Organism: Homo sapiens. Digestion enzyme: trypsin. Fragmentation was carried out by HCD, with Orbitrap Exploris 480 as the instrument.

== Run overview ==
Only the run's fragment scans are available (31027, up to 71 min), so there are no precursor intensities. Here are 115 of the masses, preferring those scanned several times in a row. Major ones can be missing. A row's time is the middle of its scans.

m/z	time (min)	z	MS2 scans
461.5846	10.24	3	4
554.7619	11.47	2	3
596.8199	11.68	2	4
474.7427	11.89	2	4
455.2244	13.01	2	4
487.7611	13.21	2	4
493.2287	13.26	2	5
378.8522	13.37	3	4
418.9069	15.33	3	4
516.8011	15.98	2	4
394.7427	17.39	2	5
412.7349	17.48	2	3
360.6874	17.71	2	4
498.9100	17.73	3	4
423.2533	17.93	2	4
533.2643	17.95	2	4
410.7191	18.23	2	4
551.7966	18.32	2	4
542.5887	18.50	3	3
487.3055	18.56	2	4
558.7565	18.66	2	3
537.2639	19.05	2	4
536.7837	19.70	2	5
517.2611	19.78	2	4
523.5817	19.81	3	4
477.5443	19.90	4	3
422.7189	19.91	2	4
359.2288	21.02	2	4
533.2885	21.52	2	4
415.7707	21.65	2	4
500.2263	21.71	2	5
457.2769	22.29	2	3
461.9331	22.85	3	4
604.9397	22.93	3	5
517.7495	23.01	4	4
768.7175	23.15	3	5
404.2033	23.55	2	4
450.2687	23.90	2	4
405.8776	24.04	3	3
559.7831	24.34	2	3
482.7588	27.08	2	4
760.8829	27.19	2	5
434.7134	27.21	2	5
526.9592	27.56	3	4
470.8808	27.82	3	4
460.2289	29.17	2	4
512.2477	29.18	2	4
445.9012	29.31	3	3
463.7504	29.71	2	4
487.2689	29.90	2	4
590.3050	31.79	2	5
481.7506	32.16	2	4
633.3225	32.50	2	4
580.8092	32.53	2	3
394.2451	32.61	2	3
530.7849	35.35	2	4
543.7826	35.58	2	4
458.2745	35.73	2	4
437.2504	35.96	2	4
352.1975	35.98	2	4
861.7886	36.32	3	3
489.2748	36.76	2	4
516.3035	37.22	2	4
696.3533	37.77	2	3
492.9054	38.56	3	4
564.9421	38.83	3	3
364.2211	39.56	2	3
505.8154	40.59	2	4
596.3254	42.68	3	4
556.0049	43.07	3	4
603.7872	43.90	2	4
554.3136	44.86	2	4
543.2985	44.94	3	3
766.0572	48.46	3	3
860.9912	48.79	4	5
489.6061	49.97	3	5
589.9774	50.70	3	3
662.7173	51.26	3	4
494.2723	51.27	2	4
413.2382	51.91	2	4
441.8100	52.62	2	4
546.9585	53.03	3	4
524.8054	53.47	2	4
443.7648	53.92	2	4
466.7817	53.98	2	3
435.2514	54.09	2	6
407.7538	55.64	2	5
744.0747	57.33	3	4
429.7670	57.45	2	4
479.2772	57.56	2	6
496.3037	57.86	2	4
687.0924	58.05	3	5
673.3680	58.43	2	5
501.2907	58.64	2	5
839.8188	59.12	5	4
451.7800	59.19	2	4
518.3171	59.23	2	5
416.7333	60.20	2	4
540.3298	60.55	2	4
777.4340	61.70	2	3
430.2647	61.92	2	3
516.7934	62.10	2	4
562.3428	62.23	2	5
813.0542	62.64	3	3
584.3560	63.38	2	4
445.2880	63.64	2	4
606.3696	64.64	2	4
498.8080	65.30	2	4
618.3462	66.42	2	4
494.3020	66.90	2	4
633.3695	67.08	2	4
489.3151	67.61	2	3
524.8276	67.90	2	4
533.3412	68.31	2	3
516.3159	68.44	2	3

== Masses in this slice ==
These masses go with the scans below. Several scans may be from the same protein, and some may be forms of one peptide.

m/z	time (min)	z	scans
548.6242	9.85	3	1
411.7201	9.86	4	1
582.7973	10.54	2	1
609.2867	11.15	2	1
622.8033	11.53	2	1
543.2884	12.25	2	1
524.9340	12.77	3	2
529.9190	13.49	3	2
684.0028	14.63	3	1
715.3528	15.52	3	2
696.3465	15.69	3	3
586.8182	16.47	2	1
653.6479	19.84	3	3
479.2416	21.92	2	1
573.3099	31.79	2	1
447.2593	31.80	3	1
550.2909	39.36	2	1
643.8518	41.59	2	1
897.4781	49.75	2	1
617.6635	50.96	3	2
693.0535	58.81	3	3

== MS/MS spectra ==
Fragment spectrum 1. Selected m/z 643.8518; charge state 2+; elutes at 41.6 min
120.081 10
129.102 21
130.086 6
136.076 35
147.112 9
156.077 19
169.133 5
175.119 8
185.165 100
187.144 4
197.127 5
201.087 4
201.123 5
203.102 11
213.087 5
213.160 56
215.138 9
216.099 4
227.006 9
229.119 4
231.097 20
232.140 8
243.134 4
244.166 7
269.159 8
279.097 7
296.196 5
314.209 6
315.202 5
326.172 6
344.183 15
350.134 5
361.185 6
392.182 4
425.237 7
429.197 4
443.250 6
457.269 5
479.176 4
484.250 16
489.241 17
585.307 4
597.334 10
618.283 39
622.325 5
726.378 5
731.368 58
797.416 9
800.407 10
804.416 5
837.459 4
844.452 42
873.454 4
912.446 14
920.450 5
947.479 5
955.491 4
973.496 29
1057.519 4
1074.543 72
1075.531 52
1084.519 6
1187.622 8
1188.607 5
Peptide matches:
- VLTELLEQE(cam)R | 0.75
Assignments:
- y1, 175.119
- a2, 185.165
- internal LT-CO, 187.144
- internal LT-H2O, 197.127
- internal TE-CO, 203.102
- internal TE-H2O, 213.087
- b2, 213.160
- internal LT, 215.138
- internal TE, 231.097
- internal EL, 243.134
- b3-H2O, 296.196
- b3, 314.209
- internal LTE-H2O, 326.172
- internal LTE, 344.183
- y2, 361.185
- b4-H2O, 425.237
- b4, 443.250
- internal LTEL, 457.269
- y3, 489.241
- y9-H2O++, 585.307
- y4, 618.283
- y5, 731.368
- y6, 844.452
- y7-H2O, 955.491
- y7, 973.496
- y8-NH3, 1057.519
- y8, 1074.543
- y9, 1187.622

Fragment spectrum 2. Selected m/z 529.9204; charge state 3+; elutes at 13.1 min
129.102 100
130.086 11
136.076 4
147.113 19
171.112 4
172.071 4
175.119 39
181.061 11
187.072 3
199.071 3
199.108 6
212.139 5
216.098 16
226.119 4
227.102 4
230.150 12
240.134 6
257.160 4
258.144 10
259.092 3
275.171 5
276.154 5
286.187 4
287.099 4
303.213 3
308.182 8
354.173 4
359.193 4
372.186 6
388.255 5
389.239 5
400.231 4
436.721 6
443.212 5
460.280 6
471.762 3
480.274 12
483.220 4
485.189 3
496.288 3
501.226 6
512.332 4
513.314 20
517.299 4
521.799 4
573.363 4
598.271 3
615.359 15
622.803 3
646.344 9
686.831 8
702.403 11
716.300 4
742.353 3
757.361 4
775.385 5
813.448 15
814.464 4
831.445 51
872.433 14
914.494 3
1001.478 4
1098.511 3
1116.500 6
Peptide matches:
- SQGAKDEPEEELQK | 0.99
Assignments:
- y1-H2O, 129.102
- y1-NH3, 130.086
- y1, 147.113
- b2-NH3, 199.071
- b2, 216.098
- y2-H2O, 257.160
- y2-NH3, 258.144
- y2, 275.171
- internal GAKD, 372.186
- y3, 388.255
- y7++, 436.721
- internal EPEE, 485.189
- y4, 517.299
- internal PEEEL, 598.271
- y10++, 622.803
- y5, 646.344
- y12++, 686.831
- y13-NH3++, 742.353
- y6, 775.385
- y7, 872.433
- y8, 1001.478
- y9, 1116.500

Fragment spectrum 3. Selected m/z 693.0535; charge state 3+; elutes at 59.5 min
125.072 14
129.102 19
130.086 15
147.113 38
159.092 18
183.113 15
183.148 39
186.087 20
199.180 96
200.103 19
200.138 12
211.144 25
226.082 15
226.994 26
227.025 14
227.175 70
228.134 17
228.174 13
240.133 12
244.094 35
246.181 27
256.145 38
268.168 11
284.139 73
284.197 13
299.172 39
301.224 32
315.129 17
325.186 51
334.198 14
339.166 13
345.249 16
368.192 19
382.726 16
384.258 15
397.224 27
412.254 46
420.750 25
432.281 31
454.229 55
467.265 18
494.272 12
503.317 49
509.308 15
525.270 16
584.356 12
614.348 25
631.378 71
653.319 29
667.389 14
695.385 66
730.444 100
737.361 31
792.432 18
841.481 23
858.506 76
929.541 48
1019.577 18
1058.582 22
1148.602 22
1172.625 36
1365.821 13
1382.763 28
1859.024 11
Peptide matches:
- LLGQPWPLNEAQVQASVVK | 0.99
Assignments:
- y1-H2O, 129.102
- y1-NH3, 130.086
- y1, 147.113
- imm. W, 159.092
- internal PL-CO, 183.148
- internal GQ, 186.087
- a2, 199.180
- internal AQ, 200.103
- internal LN-CO, 200.138
- internal PL, 211.144
- internal NE-H2O, 226.082
- b2, 227.175
- internal LN, 228.134
- internal NE, 244.094
- y2, 246.181
- internal PW-CO, 256.145
- internal PW, 284.139
- b3, 284.197
- internal LGQ, 299.172
- internal NEA, 315.129
- internal PLN, 325.186
- y3, 345.249
- a4, 384.258
- internal WPL, 397.224
- b4, 412.254
- y8-H2O++, 420.750
- y4, 432.281
- internal PLNE, 454.229
- internal PWPL, 494.272
- y5, 503.317
- b5, 509.308
- y6-NH3, 614.348
- y6, 631.378
- internal PLNEAQ, 653.319
- a6, 667.389
- b6, 695.385
- y7, 730.444
- internal PWPLNE, 737.361
- b7, 792.432
- y8-NH3, 841.481
- y8, 858.506
- y9, 929.541
- y10, 1058.582
- b10, 1148.602
- y11, 1172.625
- y13, 1382.763

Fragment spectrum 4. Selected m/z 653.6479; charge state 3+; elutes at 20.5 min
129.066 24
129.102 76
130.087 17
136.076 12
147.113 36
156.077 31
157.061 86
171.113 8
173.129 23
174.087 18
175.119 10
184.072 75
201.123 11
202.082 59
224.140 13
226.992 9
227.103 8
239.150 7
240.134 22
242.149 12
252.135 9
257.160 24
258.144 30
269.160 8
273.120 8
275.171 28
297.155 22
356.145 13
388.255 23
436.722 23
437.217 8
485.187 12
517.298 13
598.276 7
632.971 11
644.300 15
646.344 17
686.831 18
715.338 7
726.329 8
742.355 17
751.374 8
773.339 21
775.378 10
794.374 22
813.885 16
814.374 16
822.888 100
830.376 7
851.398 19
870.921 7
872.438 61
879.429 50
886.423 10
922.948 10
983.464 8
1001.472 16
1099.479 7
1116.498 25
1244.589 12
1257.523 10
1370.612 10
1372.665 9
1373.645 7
Against scan 2, the neutral mass is about 371.18 Da heavier. Recurring here: that scan's y4, y5, y6, y7, y7++, y8, y9 and y12++.
Peptide matches:
- (cam)-GSLGSQGAKDEPEEELQK | 0.90
Assignments:
- internal GA, 129.066
- y1-H2O, 129.102
- y1-NH3, 130.087
- y1, 147.113
- internal LG, 171.113
- internal SL-CO, 173.129
- a2, 174.087
- b2-H2O, 184.072
- internal SL, 201.123
- b2, 202.082
- internal EP, 227.103
- internal LQ, 242.149
- y2-H2O, 257.160
- y2-NH3, 258.144
- internal GSQ, 273.120
- y2, 275.171
- b3-H2O, 297.155
- internal EPE, 356.145
- y3, 388.255
- y7++, 436.722
- internal EPEE, 485.187
- y4, 517.298
- b7, 644.300
- y5, 646.344
- y12++, 686.831
- b8, 715.338
- internal PEEELQ, 726.329
- y13-NH3++, 742.355
- y6, 775.378
- y14++, 794.374
- y15-H2O++, 813.885
- y15-NH3++, 814.374
- y15++, 822.888
- y16-NH3++, 870.921
- y7, 872.438
- y16++, 879.429
- y17++, 922.948
- y8-H2O, 983.464
- y8, 1001.472
- y9-NH3, 1099.479
- y9, 1116.498
- y10, 1244.589
- y12, 1372.665

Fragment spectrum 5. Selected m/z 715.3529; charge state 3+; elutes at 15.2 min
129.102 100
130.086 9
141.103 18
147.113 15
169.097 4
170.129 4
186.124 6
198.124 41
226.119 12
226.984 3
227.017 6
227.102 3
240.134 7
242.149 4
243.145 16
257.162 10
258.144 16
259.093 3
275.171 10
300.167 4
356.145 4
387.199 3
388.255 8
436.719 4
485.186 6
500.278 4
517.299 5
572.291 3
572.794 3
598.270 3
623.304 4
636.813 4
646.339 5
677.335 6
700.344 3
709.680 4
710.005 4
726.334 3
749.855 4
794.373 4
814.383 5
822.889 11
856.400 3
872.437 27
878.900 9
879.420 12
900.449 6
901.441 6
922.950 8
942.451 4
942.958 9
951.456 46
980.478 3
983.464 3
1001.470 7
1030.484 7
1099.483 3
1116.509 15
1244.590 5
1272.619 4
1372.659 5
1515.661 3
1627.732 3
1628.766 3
Against scan 4, this peptide measures about 185.11 Da heavier. Shared peaks include scan 4's y8, y9, y10, y12, y14++, y15++, y16++ and y17++. Moved by the same mass: that scan's b2 to 387.199 (b4 here), b8 to 900.449 (b10 here).
Peptide matches:
- GK(cam)GSLGSQGAKDEPEEELQK | 0.60
- (cam)-GKGSLGSQGAKDEPEEELQK | 0.15
Assignments under the best match:
- y1-H2O, 129.102
- y1-NH3, 130.086
- y1, 147.113
- b2-NH3, 226.119
- internal EP, 227.102
- internal LQ, 242.149
- b2, 243.145
- y2-H2O, 257.162
- y2-NH3, 258.144
- internal EE, 259.093
- y2, 275.171
- b3, 300.167
- internal EPE, 356.145
- b4, 387.199
- y3, 388.255
- y7++, 436.719
- internal EPEE, 485.186
- b5, 500.278
- y4, 517.299
- b12++, 572.291
- b12++ 13C, 572.794
- internal PEEEL, 598.270
- b13++, 636.813
- y5, 646.339
- p-NH3+++, 709.680
- internal PEEELQ, 726.334
- b15++, 749.855
- y14++, 794.373
- b16++, 814.383
- y15++, 822.889
- y7, 872.437
- b17++, 878.900
- y16++, 879.420
- b10, 900.449
- y17++, 922.950
- y18-H2O++, 942.451
- y18-NH3++, 942.958
- y18++, 951.456
- y8-H2O, 983.464
- y8, 1001.470
- y9-NH3, 1099.483
- y9, 1116.509
- y10, 1244.590
- b13, 1272.619
- y12, 1372.659
- b16, 1627.732

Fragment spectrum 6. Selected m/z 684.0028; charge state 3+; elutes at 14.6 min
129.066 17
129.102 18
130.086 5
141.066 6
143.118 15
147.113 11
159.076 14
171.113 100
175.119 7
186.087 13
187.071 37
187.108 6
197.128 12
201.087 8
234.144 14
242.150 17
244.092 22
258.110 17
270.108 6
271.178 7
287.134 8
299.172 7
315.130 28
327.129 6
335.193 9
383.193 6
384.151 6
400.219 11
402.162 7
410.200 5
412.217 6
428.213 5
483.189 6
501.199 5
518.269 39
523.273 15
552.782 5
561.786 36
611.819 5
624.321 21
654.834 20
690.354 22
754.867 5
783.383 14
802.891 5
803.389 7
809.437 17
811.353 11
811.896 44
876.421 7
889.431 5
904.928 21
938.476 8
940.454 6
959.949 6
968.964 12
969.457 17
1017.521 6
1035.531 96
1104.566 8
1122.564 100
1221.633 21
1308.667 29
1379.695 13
Peptide matches:
- LGAGEGGEASVSPEK(cam)TSTTSK | 0.90
Assignments:
- internal GA, 129.066
- y1-H2O, 129.102
- y1-NH3, 130.086
- internal AS-H2O, 141.066
- a2, 143.118
- y1, 147.113
- internal AS, 159.076
- b2, 171.113
- internal GAG, 186.087
- internal GE, 187.071
- internal SV, 187.108
- internal EA, 201.087
- y2, 234.144
- b3, 242.150
- internal GEG, 244.092
- internal AGE, 258.110
- a4, 271.178
- b4, 299.172
- internal GAGE, 315.130
- y3, 335.193
- a5, 400.219
- b5-H2O, 410.200
- internal PEK(cam), 412.217
- b5, 428.213
- y9++, 518.269
- y5, 523.273
- y10-H2O++, 552.782
- y10++, 561.786
- y6, 624.321
- y12++, 654.834
- y13++, 690.354
- y14++, 754.867
- y15++, 783.383
- y16-H2O++, 802.891
- y16-NH3++, 803.389
- y7, 809.437
- b10-H2O, 811.353
- y16++, 811.896
- y17++, 876.421
- y18++, 904.928
- y8, 938.476
- y19++, 940.454
- y20-H2O++, 959.949
- y20++, 968.964
- y20++ 13C, 969.457
- y9-H2O, 1017.521
- y9, 1035.531
- y10, 1122.564
- y11, 1221.633
- y12, 1308.667
- y13, 1379.695

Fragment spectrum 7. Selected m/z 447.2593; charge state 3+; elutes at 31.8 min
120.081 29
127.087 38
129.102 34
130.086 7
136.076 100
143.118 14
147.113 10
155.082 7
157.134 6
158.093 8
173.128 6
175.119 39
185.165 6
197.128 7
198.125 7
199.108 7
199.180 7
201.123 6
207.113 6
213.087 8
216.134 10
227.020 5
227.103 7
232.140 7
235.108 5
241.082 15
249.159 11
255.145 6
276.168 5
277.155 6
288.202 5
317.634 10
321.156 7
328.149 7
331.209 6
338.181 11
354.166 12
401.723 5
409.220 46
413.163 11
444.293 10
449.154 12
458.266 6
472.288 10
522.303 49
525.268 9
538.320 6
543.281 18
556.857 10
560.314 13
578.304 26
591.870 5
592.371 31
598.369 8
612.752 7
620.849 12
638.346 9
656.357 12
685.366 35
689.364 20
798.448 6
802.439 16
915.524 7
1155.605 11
Peptide matches:
- VLT(-h2o)ELLEQERK | 0.25
- VLTE(-h2o)LLEQERK | 0.15
Assignments under the best match:
- y1-H2O, 129.102
- y1-NH3, 130.086
- y1, 147.113
- a2, 185.165
- y6++, 401.723
- y7++, 458.266
- b5, 538.320
- y4-NH3, 543.281
- y4, 560.314
- y10++, 620.849
- y5, 689.364
- y6, 802.439
- y7, 915.524

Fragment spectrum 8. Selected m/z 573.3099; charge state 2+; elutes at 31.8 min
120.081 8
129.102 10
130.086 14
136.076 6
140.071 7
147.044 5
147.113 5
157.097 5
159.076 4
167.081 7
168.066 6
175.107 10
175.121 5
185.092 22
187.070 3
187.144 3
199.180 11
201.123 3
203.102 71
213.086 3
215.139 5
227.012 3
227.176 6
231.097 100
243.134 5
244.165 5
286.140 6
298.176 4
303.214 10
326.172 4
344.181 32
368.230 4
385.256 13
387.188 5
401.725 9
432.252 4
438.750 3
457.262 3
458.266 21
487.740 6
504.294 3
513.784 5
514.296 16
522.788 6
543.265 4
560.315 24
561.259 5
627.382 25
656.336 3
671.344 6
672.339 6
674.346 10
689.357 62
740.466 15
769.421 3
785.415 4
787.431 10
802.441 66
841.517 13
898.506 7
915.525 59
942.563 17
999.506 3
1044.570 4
Peptide matches:
- TELLEQERK | 0.99
Assignments:
- y1-H2O, 129.102
- y1-NH3, 130.086
- y1, 147.113
- internal LL-CO, 199.180
- a2, 203.102
- b2-H2O, 213.086
- internal EL-CO, 215.139
- internal LL, 227.176
- b2, 231.097
- internal EL, 243.134
- y2, 303.214
- b3-H2O, 326.172
- b3, 344.181
- y6++, 401.725
- y3, 432.252
- b4, 457.262
- y7++, 458.266
- y8-H2O++, 513.784
- y8++, 522.788
- y4, 560.315
- y5-H2O, 671.344
- y5, 689.357
- y6-NH3, 785.415
- y6, 802.441
- y7-NH3, 898.506
- y7, 915.525
- b8, 999.506
- y8, 1044.570

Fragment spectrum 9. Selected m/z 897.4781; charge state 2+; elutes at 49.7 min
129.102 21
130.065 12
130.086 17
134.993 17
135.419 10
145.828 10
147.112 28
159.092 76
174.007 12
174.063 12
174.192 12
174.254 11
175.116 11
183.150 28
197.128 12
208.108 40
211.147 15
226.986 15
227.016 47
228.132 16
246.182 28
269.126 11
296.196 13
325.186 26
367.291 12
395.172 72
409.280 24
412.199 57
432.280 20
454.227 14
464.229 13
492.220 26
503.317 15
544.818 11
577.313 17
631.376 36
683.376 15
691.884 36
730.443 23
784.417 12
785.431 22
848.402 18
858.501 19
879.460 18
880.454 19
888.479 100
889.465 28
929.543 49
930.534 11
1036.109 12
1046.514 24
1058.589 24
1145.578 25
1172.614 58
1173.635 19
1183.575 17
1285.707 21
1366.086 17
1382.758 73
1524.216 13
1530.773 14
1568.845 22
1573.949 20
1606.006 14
Relative to scan 3, this peptide measures about 283.20 Da lighter. Recurring here: scan 3's y5, y6, y7, y8, y9, y10, y11 and y13. Moved by the same mass: scan 3's b6 to 412.199 (b3 here).
Peptide matches:
- QPWPLNEAQVQASVVK | 0.99
Assignments:
- y1-H2O, 129.102
- y1-NH3, 130.086
- y1, 147.112
- imm. W, 159.092
- b2-H2O, 208.108
- internal LN, 228.132
- y2, 246.182
- internal PLN, 325.186
- b3-NH3, 395.172
- b3, 412.199
- y4, 432.280
- internal PLNE, 454.227
- b4-NH3, 492.220
- y5, 503.317
- y6, 631.376
- y13-NH3++, 683.376
- y13++, 691.884
- y7, 730.443
- y8, 858.501
- p-H2O++, 888.479
- y9, 929.543
- y10, 1058.589
- b10-H2O, 1145.578
- y11, 1172.614
- y12, 1285.707
- y13, 1382.758
- b14-H2O, 1530.773
- y14, 1568.845

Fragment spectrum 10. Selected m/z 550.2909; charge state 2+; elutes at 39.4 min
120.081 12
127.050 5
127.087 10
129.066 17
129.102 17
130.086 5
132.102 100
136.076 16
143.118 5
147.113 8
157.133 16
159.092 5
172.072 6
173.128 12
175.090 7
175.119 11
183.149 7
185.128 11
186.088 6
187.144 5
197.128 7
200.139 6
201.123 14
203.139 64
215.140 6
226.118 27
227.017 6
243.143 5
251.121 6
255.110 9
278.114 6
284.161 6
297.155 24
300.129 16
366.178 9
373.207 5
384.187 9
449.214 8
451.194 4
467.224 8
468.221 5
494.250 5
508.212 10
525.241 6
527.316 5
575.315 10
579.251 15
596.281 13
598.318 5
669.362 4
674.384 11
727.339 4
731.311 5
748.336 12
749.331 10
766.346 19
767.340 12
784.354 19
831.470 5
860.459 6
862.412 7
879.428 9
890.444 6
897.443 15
Peptide matches:
- GAGNPQASTLAL | 0.99
Assignments:
- b2, 129.066
- y1, 132.102
- internal GN, 172.072
- y2-H2O, 185.128
- b3, 186.088
- internal TL-CO, 187.144
- internal TL-H2O, 197.128
- y2, 203.139
- internal TL, 215.140
- internal PQ, 226.118
- internal PQA, 297.155
- b4, 300.129
- internal ASTL, 373.207
- internal PQAS, 384.187
- b6-NH3, 508.212
- b6, 525.241
- b7-NH3, 579.251
- b7, 596.281
- internal PQASTL, 598.318
- b9-H2O, 766.346
- b9, 784.354
- b10-H2O, 879.428
- b10, 897.443

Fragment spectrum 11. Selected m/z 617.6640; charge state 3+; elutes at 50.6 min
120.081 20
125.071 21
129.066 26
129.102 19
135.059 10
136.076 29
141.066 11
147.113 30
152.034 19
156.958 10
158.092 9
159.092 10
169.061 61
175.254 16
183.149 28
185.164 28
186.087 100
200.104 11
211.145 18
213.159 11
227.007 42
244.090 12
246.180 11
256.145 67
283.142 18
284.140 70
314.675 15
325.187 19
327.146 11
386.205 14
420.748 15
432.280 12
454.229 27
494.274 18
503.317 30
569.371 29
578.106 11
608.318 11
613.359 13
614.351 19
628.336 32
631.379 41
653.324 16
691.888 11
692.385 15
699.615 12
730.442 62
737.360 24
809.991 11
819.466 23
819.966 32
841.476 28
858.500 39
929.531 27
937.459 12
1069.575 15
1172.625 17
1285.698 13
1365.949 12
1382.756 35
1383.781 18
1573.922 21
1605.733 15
Relative to scan 9, the neutral mass is about 57.03 Da heavier. Shared peaks include scan 9's y6, y7, y8, y9, y11, y12, y13 and y13++.
Peptide matches:
- GQPWPLNEAQVQASVVK | 0.99
Assignments:
- y1-H2O, 129.102
- y1, 147.113
- a2, 158.092
- imm. W, 159.092
- b2-NH3, 169.061
- internal PL-CO, 183.149
- b2, 186.087
- internal AQ, 200.104
- internal PL, 211.145
- internal NE, 244.090
- y2, 246.180
- internal PW-CO, 256.145
- b3, 283.142
- internal PW, 284.140
- internal PLN, 325.187
- y8-H2O++, 420.748
- y4, 432.280
- internal PLNE, 454.229
- internal PWPL, 494.274
- y5, 503.317
- internal PWPLN, 608.318
- y6-H2O, 613.359
- y6-NH3, 614.351
- y6, 631.379
- internal PLNEAQ, 653.324
- y13++, 691.888
- y13++ 13C, 692.385
- y7, 730.442
- internal PWPLNE, 737.360
- y8-NH3, 841.476
- y8, 858.500
- y9, 929.531
- y11, 1172.625
- y12, 1285.698
- y13, 1382.756

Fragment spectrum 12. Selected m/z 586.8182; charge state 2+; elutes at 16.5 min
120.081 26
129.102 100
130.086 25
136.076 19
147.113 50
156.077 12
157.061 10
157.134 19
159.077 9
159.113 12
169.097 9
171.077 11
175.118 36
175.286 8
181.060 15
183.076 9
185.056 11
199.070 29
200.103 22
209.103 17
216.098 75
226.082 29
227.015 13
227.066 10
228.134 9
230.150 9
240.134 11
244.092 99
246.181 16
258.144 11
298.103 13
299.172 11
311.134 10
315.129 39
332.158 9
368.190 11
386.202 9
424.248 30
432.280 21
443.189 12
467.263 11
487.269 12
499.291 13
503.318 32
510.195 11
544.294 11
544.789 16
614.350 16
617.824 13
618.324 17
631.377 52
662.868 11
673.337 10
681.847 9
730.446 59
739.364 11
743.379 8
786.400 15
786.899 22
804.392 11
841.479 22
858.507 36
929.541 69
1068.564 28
Against scan 9, the neutral mass is about 621.32 Da lighter. The peaks in common include that scan's y1, y2, y4, y5, y6, y7, y8 and y9.
Peptide matches:
- NEAQVQASVVK | 0.99
Assignments:
- y1-H2O, 129.102
- y1-NH3, 130.086
- y1, 147.113
- internal AS, 159.077
- internal AQ, 200.103
- a2, 216.098
- b2-H2O, 226.082
- b2-NH3, 227.066
- internal QV, 228.134
- internal ASV-H2O, 240.134
- b2, 244.092
- y2, 246.181
- internal ASV, 258.144
- b3-NH3, 298.103
- internal AQV, 299.172
- b3, 315.129
- internal VQAS, 386.202
- y4, 432.280
- b4, 443.189
- y5, 503.318
- y6-NH3, 614.350
- y6, 631.377
- y7, 730.446
- y8-NH3, 841.479
- y8, 858.507
- y9, 929.541

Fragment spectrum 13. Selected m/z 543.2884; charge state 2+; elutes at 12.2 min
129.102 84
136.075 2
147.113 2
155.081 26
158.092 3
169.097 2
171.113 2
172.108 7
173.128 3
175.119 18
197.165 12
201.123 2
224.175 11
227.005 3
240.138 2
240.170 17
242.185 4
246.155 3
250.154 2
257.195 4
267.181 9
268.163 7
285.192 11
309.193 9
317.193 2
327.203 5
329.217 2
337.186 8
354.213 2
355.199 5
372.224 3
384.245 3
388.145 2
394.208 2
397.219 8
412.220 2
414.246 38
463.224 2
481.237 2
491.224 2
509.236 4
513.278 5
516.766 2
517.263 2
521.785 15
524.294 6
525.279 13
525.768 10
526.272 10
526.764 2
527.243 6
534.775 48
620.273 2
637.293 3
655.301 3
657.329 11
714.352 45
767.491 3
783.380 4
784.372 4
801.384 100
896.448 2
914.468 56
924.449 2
Peptide matches:
- (carb)-KLSGDQPAAR | 0.85
Assignments:
- y1-NH3, 158.092
- internal PA, 169.097
- b1, 172.108
- internal LS-CO, 173.128
- y1, 175.119
- internal LS, 201.123
- y2, 246.155
- a2, 257.195
- b2-H2O, 267.181
- b2-NH3, 268.163
- b2, 285.192
- y3, 317.193
- b3-H2O, 354.213
- b3-NH3, 355.199
- b3, 372.224
- internal SGDQ, 388.145
- y4-NH3, 397.219
- b4-NH3, 412.220
- y4, 414.246
- y5-NH3, 525.279
- b5-NH3, 527.243
- p-NH3++, 534.775
- b6-NH3, 655.301
- y6, 657.329
- y7, 714.352
- y8-H2O, 783.380
- y8, 801.384
- y9, 914.468

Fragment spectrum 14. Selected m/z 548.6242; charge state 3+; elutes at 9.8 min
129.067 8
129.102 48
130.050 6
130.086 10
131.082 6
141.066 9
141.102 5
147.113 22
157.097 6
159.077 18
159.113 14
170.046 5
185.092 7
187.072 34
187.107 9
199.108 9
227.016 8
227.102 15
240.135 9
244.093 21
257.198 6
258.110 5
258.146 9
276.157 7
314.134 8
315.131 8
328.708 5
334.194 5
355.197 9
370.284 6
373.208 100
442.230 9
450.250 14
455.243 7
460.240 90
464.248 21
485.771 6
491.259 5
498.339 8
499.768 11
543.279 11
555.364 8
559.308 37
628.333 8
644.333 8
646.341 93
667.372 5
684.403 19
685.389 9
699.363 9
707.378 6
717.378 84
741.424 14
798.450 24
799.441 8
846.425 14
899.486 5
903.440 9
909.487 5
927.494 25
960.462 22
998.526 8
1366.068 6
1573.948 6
Peptide matches:
- KKLGAGEGGEASVSPEK | 0.99
Assignments:
- internal GA, 129.067
- b2++, 129.102
- y1-NH3, 130.086
- internal AS-CO, 131.082
- internal AS-H2O, 141.066
- y1, 147.113
- internal SP-CO, 157.097
- internal AS, 159.077
- internal SP, 185.092
- internal GE, 187.072
- y3++, 187.107
- internal PE-CO, 199.108
- internal PE, 227.102
- internal GEG, 244.093
- b2, 257.198
- internal AGE, 258.110
- y2-H2O, 258.146
- y2, 276.157
- internal SPE, 314.134
- internal GAGE, 315.131
- b7-NH3++, 334.194
- y3-H2O, 355.197
- b3, 370.284
- y3, 373.208
- y4-H2O, 442.230
- b10-H2O++, 455.243
- y4, 460.240
- b10++, 464.248
- b11-NH3++, 491.259
- b5, 498.339
- b11++, 499.768
- b12++, 543.279
- b6, 555.364
- y5, 559.308
- y6-H2O, 628.333
- y6, 646.341
- b7-NH3, 667.372
- b7, 684.403
- y7-H2O, 699.363
- y7, 717.378
- b8, 741.424
- b9, 798.450
- y8, 846.425
- y9, 903.440
- b10-H2O, 909.487
- b10, 927.494
- y10, 960.462
- b11, 998.526

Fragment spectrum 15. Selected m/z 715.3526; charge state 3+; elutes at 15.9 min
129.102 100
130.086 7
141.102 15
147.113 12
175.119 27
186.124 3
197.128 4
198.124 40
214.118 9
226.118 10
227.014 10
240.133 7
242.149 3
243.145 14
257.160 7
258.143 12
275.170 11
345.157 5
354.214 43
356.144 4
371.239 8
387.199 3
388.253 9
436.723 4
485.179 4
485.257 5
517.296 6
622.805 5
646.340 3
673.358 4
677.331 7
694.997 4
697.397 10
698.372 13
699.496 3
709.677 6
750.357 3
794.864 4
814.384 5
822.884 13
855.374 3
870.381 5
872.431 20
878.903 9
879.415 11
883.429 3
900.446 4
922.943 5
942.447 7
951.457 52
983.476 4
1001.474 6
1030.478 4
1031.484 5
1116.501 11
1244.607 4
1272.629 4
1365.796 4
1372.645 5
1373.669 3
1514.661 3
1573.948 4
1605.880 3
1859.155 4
Against scan 4, this peptide measures about 185.11 Da heavier. The peaks in common include that scan's y7++, y8, y9, y10, y12, y15++, y16++ and y17++. Moved by the same mass: that scan's b2 to 387.199 (b4 here), b8 to 900.446 (b10 here).
Peptide matches:
- GK(cam)GSLGSQGAKDEPEEELQK | 0.60
- (cam)-GKGSLGSQGAKDEPEEELQK | 0.10
Assignments under the best match:
- y1-H2O, 129.102
- y1-NH3, 130.086
- y1, 147.113
- b2-NH3, 226.118
- internal LQ, 242.149
- b2, 243.145
- y2-H2O, 257.160
- y2-NH3, 258.143
- y2, 275.170
- internal EPE, 356.144
- b4, 387.199
- y3, 388.253
- y7++, 436.723
- y4, 517.296
- y10++, 622.805
- y5, 646.340
- p-NH3+++, 709.677
- b16++, 814.384
- y15++, 822.884
- b17-NH3++, 870.381
- y7, 872.431
- b17++, 878.903
- y16++, 879.415
- b10-NH3, 883.429
- b10, 900.446
- y17++, 922.943
- y18-H2O++, 942.447
- y18++, 951.457
- y8-H2O, 983.476
- y8, 1001.474
- y9, 1116.501
- y10, 1244.607
- b13, 1272.629
- y12, 1372.645

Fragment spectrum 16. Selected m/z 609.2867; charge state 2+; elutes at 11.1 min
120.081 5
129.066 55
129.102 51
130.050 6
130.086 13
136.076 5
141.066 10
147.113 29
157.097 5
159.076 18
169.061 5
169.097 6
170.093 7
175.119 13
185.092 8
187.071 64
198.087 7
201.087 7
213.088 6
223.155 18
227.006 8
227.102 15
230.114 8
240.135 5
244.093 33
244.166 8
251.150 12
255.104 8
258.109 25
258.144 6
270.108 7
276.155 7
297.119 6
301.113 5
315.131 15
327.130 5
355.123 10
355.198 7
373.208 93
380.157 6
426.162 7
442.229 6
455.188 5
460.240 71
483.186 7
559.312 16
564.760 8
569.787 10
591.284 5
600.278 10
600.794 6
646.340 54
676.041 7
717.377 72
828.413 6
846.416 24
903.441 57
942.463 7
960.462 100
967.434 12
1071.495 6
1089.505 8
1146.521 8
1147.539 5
Compared with scan 14, the neutral mass is about 426.29 Da lighter. Recurring here: scan 14's y3, y4, y5, y6, y7, y8, y9 and y10. Shifted by that mass: that scan's b7 to 258.109 (b3 here), b8 to 315.131 (b4 here).
Peptide matches:
- AGEGGEASVSPEK | 0.99
Assignments:
- b2, 129.066
- y1-H2O, 129.102
- y1-NH3, 130.086
- internal AS-H2O, 141.066
- y1, 147.113
- internal SP-CO, 157.097
- internal AS, 159.076
- internal GE-H2O, 169.061
- internal SP, 185.092
- internal GE, 187.071
- internal EA, 201.087
- internal PE, 227.102
- a3, 230.114
- internal GEG, 244.093
- b3, 258.109
- y2-H2O, 258.144
- y2, 276.155
- b4-H2O, 297.119
- internal GEGG, 301.113
- b4, 315.131
- y3-H2O, 355.198
- y3, 373.208
- y4-H2O, 442.229
- y4, 460.240
- b6-H2O, 483.186
- y5, 559.312
- y12-H2O++, 564.760
- p-H2O++, 600.278
- y6, 646.340
- y7, 717.377
- y8-H2O, 828.413
- y8, 846.416
- y9, 903.441
- y10, 960.462
- y11-H2O, 1071.495
- y11, 1089.505
- y12, 1146.521

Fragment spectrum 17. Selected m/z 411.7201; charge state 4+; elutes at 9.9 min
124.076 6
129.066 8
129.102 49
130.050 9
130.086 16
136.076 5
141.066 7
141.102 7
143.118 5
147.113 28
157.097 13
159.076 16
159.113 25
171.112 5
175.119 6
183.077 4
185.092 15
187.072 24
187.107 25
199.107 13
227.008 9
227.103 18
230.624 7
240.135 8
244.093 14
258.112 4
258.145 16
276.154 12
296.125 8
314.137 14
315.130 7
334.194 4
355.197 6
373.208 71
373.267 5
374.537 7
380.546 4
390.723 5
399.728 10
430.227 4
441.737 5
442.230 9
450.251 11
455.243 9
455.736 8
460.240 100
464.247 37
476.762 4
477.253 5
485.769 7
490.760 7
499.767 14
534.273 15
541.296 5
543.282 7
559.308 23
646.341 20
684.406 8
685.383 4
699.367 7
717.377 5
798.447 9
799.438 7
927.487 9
The same neutral mass as scan 14, at another charge and at about the same time. Shared peaks include scan 14's y1, y2, y3, y3++, y4, y5, y6 and y7.
Peptide matches:
- KKLGAGEGGEASVSPEK | 0.99
Assignments:
- internal GA, 129.066
- b2++, 129.102
- y1-NH3, 130.086
- internal AS-H2O, 141.066
- internal LG-CO, 143.118
- y1, 147.113
- internal SP-CO, 157.097
- internal AS, 159.076
- internal LG, 171.112
- internal SP, 185.092
- internal GE, 187.072
- y3++, 187.107
- internal PE-CO, 199.107
- internal PE, 227.103
- y4++, 230.624
- internal GEG, 244.093
- y2-H2O, 258.145
- y2, 276.154
- internal SPE-H2O, 296.125
- internal SPE, 314.137
- internal GAGE, 315.130
- b7-NH3++, 334.194
- y3-H2O, 355.197
- y3, 373.208
- b9-H2O++, 390.723
- b9++, 399.728
- y4-H2O, 442.230
- b10-H2O++, 455.243
- b10-NH3++, 455.736
- y4, 460.240
- b10++, 464.247
- b11-H2O++, 490.760
- b11++, 499.767
- b12-H2O++, 534.273
- y5-H2O, 541.296
- b12++, 543.282
- y5, 559.308
- y6, 646.341
- b7, 684.406
- y7-H2O, 699.367
- y7, 717.377
- b9, 798.447
- b10, 927.487

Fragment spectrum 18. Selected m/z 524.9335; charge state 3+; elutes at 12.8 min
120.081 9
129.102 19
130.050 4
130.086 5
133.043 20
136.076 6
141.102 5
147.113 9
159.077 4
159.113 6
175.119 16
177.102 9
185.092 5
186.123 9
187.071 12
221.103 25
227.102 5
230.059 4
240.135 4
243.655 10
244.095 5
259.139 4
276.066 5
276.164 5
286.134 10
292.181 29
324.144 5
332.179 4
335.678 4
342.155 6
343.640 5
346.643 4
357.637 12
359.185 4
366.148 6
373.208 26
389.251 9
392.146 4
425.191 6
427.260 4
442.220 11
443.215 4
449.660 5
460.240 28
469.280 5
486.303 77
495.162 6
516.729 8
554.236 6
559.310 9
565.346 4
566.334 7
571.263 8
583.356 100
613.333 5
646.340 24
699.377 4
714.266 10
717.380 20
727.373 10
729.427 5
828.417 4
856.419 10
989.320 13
Relative to scan 14, this peptide measures about 71.07 Da lighter. The peaks in common include scan 14's y1, y3, y4, y5, y6 and y7. Moved by the same mass: scan 14's b5 to 427.260 (b4 here), b7 to 613.333 (b6 here), b9 to 727.373 (b8 here), b10 to 856.419 (b9 here).
Peptide matches:
- K(cam)LGAGEGGEASVSPEK | 0.50
- (cam)-KLGAGEGGEASVSPEK | 0.30
Assignments under the best match:
- y1-H2O, 129.102
- y1-NH3, 130.086
- b2-H2O++, 141.102
- y1, 147.113
- internal GEG, 244.095
- b7++, 335.678
- y3, 373.208
- b4, 427.260
- y4-NH3, 443.215
- y4, 460.240
- y5, 559.310
- b6, 613.333
- y6, 646.340
- y7-H2O, 699.377
- y7, 717.380
- b8, 727.373
- y8-H2O, 828.417
- b9, 856.419

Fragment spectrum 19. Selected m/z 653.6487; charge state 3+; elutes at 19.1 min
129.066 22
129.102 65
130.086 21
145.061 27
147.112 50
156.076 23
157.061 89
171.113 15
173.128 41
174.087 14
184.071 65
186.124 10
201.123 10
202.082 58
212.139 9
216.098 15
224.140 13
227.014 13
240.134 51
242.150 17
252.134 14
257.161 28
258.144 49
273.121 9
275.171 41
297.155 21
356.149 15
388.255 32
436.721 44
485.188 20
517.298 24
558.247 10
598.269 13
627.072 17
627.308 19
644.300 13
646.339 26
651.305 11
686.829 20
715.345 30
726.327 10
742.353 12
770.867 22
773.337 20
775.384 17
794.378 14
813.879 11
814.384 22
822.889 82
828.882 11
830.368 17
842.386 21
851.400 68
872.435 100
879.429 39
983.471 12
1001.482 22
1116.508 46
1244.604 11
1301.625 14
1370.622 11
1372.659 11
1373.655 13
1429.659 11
The same precursor as scan 4. Recurring here: scan 4's y8, y9, y10, y12, y12++, y14++, y15++ and y16++.
Peptide matches:
- (cam)-GSLGSQGAKDEPEEELQK | 0.75
Assignments:
- internal GA, 129.066
- y1-H2O, 129.102
- y1-NH3, 130.086
- internal GS, 145.061
- y1, 147.112
- internal LG, 171.113
- internal SL-CO, 173.128
- a2, 174.087
- b2-H2O, 184.071
- internal SL, 201.123
- b2, 202.082
- internal SQ, 216.098
- internal LQ, 242.150
- y2-H2O, 257.161
- y2-NH3, 258.144
- internal GSQ, 273.121
- y2, 275.171
- b3-H2O, 297.155
- y3, 388.255
- y7++, 436.721
- internal EPEE, 485.188
- y4, 517.298
- internal PEEEL, 598.269
- b7, 644.300
- y5, 646.339
- y12++, 686.829
- internal PEEELQ, 726.327
- y13-NH3++, 742.353
- y6, 775.384
- y14++, 794.378
- y15-H2O++, 813.879
- y15-H2O++ 13C, 814.384
- y15++, 822.889
- y7, 872.435
- y16++, 879.429
- y8-H2O, 983.471
- y8, 1001.482
- y9, 1116.508
- y10, 1244.604
- y12, 1372.659
- y12 13C, 1373.655

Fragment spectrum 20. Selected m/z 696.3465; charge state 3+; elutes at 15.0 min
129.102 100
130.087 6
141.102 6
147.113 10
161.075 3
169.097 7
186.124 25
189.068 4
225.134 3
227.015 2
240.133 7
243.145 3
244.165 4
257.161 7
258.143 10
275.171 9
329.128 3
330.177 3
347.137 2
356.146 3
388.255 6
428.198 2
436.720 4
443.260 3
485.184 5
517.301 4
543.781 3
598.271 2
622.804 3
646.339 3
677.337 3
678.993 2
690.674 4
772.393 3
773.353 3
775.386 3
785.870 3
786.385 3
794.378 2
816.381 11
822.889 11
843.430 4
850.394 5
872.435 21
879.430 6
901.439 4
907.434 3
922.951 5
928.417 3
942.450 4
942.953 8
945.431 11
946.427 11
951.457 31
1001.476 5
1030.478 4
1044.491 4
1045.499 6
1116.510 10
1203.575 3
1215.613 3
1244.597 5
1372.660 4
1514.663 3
Against scan 4, the neutral mass is about 128.10 Da heavier. Recurring here: that scan's y8, y9, y10, y12, y14++, y15++, y16++ and y17++. Moved by the same mass: scan 4's b2 to 330.177 (b4 here), b7 to 772.393 (b9 here), b8 to 843.430 (b10 here).
Peptide matches:
- GKGSLGSQGAKDEPEEELQK | 0.99
Assignments:
- y1-H2O, 129.102
- y1-NH3, 130.087
- y1, 147.113
- b2-NH3, 169.097
- b2, 186.124
- b3-H2O, 225.134
- b3, 243.145
- y2-H2O, 257.161
- y2-NH3, 258.143
- y2, 275.171
- b4, 330.177
- internal EPE, 356.146
- y3, 388.255
- y7++, 436.720
- b5, 443.260
- internal EPEE, 485.184
- y4, 517.301
- b12++, 543.781
- internal PEEEL, 598.271
- y10++, 622.804
- y5, 646.339
- y19+++, 677.337
- p-NH3+++, 690.674
- b9, 772.393
- y6, 775.386
- b16++, 785.870
- y14++, 794.378
- y15++, 822.889
- b10, 843.430
- b17++, 850.394
- y7, 872.435
- y16++, 879.430
- y17++, 922.951
- y18-H2O++, 942.450
- y18-NH3++, 942.953
- y18++, 951.457
- y8, 1001.476
- y9, 1116.510
- y10, 1244.597
- y12, 1372.660

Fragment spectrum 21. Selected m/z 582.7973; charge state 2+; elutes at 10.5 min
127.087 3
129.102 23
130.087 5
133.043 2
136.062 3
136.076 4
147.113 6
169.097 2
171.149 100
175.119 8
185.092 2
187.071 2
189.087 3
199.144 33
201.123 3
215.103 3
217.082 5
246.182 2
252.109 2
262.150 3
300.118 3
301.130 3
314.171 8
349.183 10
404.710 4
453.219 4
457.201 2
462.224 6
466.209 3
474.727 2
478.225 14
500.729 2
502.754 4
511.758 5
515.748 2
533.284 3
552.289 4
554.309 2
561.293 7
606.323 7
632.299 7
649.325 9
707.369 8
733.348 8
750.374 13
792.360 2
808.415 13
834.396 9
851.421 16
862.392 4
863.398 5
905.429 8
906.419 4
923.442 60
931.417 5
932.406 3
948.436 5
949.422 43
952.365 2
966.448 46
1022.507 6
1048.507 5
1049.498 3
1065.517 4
Peptide matches:
- VVDTTK(carb)ESSR | 0.90
Assignments:
- a2, 171.149
- y1, 175.119
- internal DT-CO, 189.087
- b2, 199.144
- internal VD, 215.103
- internal DT, 217.082
- y2, 262.150
- b3, 314.171
- y3, 349.183
- y8-H2O++, 474.727
- y4, 478.225
- y5-NH3, 632.299
- y5, 649.325
- y6-NH3, 733.348
- y6, 750.374
- y7-NH3, 834.396
- y7, 851.421
- y8-H2O, 948.436
- y8-NH3, 949.422
- y8, 966.448
- y9, 1065.517

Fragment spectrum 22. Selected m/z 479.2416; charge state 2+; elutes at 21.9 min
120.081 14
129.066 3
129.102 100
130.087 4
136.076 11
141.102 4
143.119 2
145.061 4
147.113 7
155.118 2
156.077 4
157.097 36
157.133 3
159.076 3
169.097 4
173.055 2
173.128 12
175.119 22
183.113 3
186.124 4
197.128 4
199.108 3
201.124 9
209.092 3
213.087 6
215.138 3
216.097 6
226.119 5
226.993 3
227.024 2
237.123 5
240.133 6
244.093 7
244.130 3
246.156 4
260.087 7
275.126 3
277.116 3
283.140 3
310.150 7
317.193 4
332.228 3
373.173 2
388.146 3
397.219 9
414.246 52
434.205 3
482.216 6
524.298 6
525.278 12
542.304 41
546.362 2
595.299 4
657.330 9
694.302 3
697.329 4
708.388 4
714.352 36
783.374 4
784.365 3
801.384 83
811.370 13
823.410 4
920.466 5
Compared with scan 13, this peptide measures about 128.09 Da lighter. The peaks in common include that scan's y1, y2, y3, y4, y6, y7 and y8. Shifted by that mass: scan 13's b2 to 157.097 (b1 here), b3 to 244.130 (b2 here).
Peptide matches:
- (carb)-LSGDQPAAR | 0.90
Assignments:
- a1, 129.102
- internal PA-CO, 141.102
- internal SG, 145.061
- b1, 157.097
- internal PA, 169.097
- internal GD, 173.055
- y1, 175.119
- internal DQ-CO, 216.097
- b2-H2O, 226.119
- internal PAA, 240.133
- internal DQ, 244.093
- b2, 244.130
- y2, 246.156
- internal SGD, 260.087
- b3-H2O, 283.140
- y3, 317.193
- internal SGDQ, 388.146
- y4-NH3, 397.219
- y4, 414.246
- y5-NH3, 525.278
- y5, 542.304
- y6, 657.330
- y7-NH3, 697.329
- y7, 714.352
- y8-NH3, 784.365
- y8, 801.384

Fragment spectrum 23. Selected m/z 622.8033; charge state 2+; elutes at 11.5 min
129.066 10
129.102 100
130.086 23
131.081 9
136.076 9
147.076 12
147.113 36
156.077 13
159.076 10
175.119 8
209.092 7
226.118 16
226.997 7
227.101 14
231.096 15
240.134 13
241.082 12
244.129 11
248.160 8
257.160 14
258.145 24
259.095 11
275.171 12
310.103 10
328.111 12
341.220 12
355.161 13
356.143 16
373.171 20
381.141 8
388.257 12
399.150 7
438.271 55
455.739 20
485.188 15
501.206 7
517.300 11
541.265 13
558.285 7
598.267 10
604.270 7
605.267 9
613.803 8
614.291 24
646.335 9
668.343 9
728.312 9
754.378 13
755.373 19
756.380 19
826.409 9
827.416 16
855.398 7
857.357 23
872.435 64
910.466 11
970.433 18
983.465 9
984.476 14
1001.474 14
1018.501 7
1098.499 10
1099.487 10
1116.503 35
Relative to scan 2, the neutral mass is about 343.15 Da lighter. The peaks in common include scan 2's y1, y2, y3, y4, y5, y7, y8 and y9.
Peptide matches:
- KDEPEEELQK | 0.99
Assignments:
- y1-H2O, 129.102
- y1-NH3, 130.086
- y1, 147.113
- b2-H2O, 226.118
- b2-NH3, 227.101
- internal EE-CO, 231.096
- internal EE-H2O, 241.082
- b2, 244.129
- y2-H2O, 257.160
- y2-NH3, 258.145
- internal EE, 259.095
- y2, 275.171
- b3-H2O, 355.161
- b3-NH3, 356.143
- b3, 373.171
- y3, 388.257
- internal EPEE, 485.188
- y4, 517.300
- internal PEEEL, 598.267
- p-H2O++, 613.803
- p-NH3++, 614.291
- y5, 646.335
- b6, 728.312
- y7-NH3, 855.398
- b7, 857.357
- y7, 872.435
- b8, 970.433
- y8-H2O, 983.465
- y8, 1001.474
- b9, 1098.499
- y9-NH3, 1099.487
- y9, 1116.503

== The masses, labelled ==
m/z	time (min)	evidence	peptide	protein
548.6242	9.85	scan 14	KKLGAGEGGEASVSPEK	TCOF1
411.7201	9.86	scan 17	KKLGAGEGGEASVSPEK	TCOF1
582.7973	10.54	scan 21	VVDTTK(carb)ESSR	TCOF1
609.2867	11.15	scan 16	AGEGGEASVSPEK	TCOF1
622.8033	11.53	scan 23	KDEPEEELQK	TCOF1
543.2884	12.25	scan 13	(carb)-KLSGDQPAAR	TCOF1
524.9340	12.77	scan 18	K(cam)LGAGEGGEASVSPEK (uncertain)	TCOF1, if the peptide is right
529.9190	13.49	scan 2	SQGAKDEPEEELQK	TCOF1
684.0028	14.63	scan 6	LGAGEGGEASVSPEK(cam)TSTTSK	TCOF1
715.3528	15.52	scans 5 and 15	GK(cam)GSLGSQGAKDEPEEELQK (uncertain)	TCOF1, if the peptide is right
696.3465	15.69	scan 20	GKGSLGSQGAKDEPEEELQK	TCOF1
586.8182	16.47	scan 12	NEAQVQASVVK	TCOF1
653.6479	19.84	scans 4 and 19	(cam)-GSLGSQGAKDEPEEELQK	TCOF1
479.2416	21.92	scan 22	(carb)-LSGDQPAAR	TCOF1
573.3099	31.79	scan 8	TELLEQERK	TCOF1
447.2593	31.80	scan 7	VLT(-h2o)ELLEQERK (only a guess)	TCOF1, if the peptide is right
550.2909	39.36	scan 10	GAGNPQASTLAL	TCOF1
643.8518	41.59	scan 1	VLTELLEQE(cam)R (uncertain)	TCOF1, if the peptide is right
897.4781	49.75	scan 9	QPWPLNEAQVQASVVK	TCOF1
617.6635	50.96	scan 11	GQPWPLNEAQVQASVVK	TCOF1
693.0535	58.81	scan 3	LLGQPWPLNEAQVQASVVK	TCOF1

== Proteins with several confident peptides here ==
- Scans 2, 3, 4, 6, 8, 9, 10, 11, 12, 13, 14, 16, 17, 20, 21, 22 and 23: 16 peptides of Treacle protein (TCOF1, Q13428). These scans cover residues 1280-1291, 1299-1317, 1320-1328, 1330-1339, 1348-1357, 1365-1387 and 1404-1423 of its 1488 residues. Scans 1, 5, 7, 15, 18 and 19 may belong here too.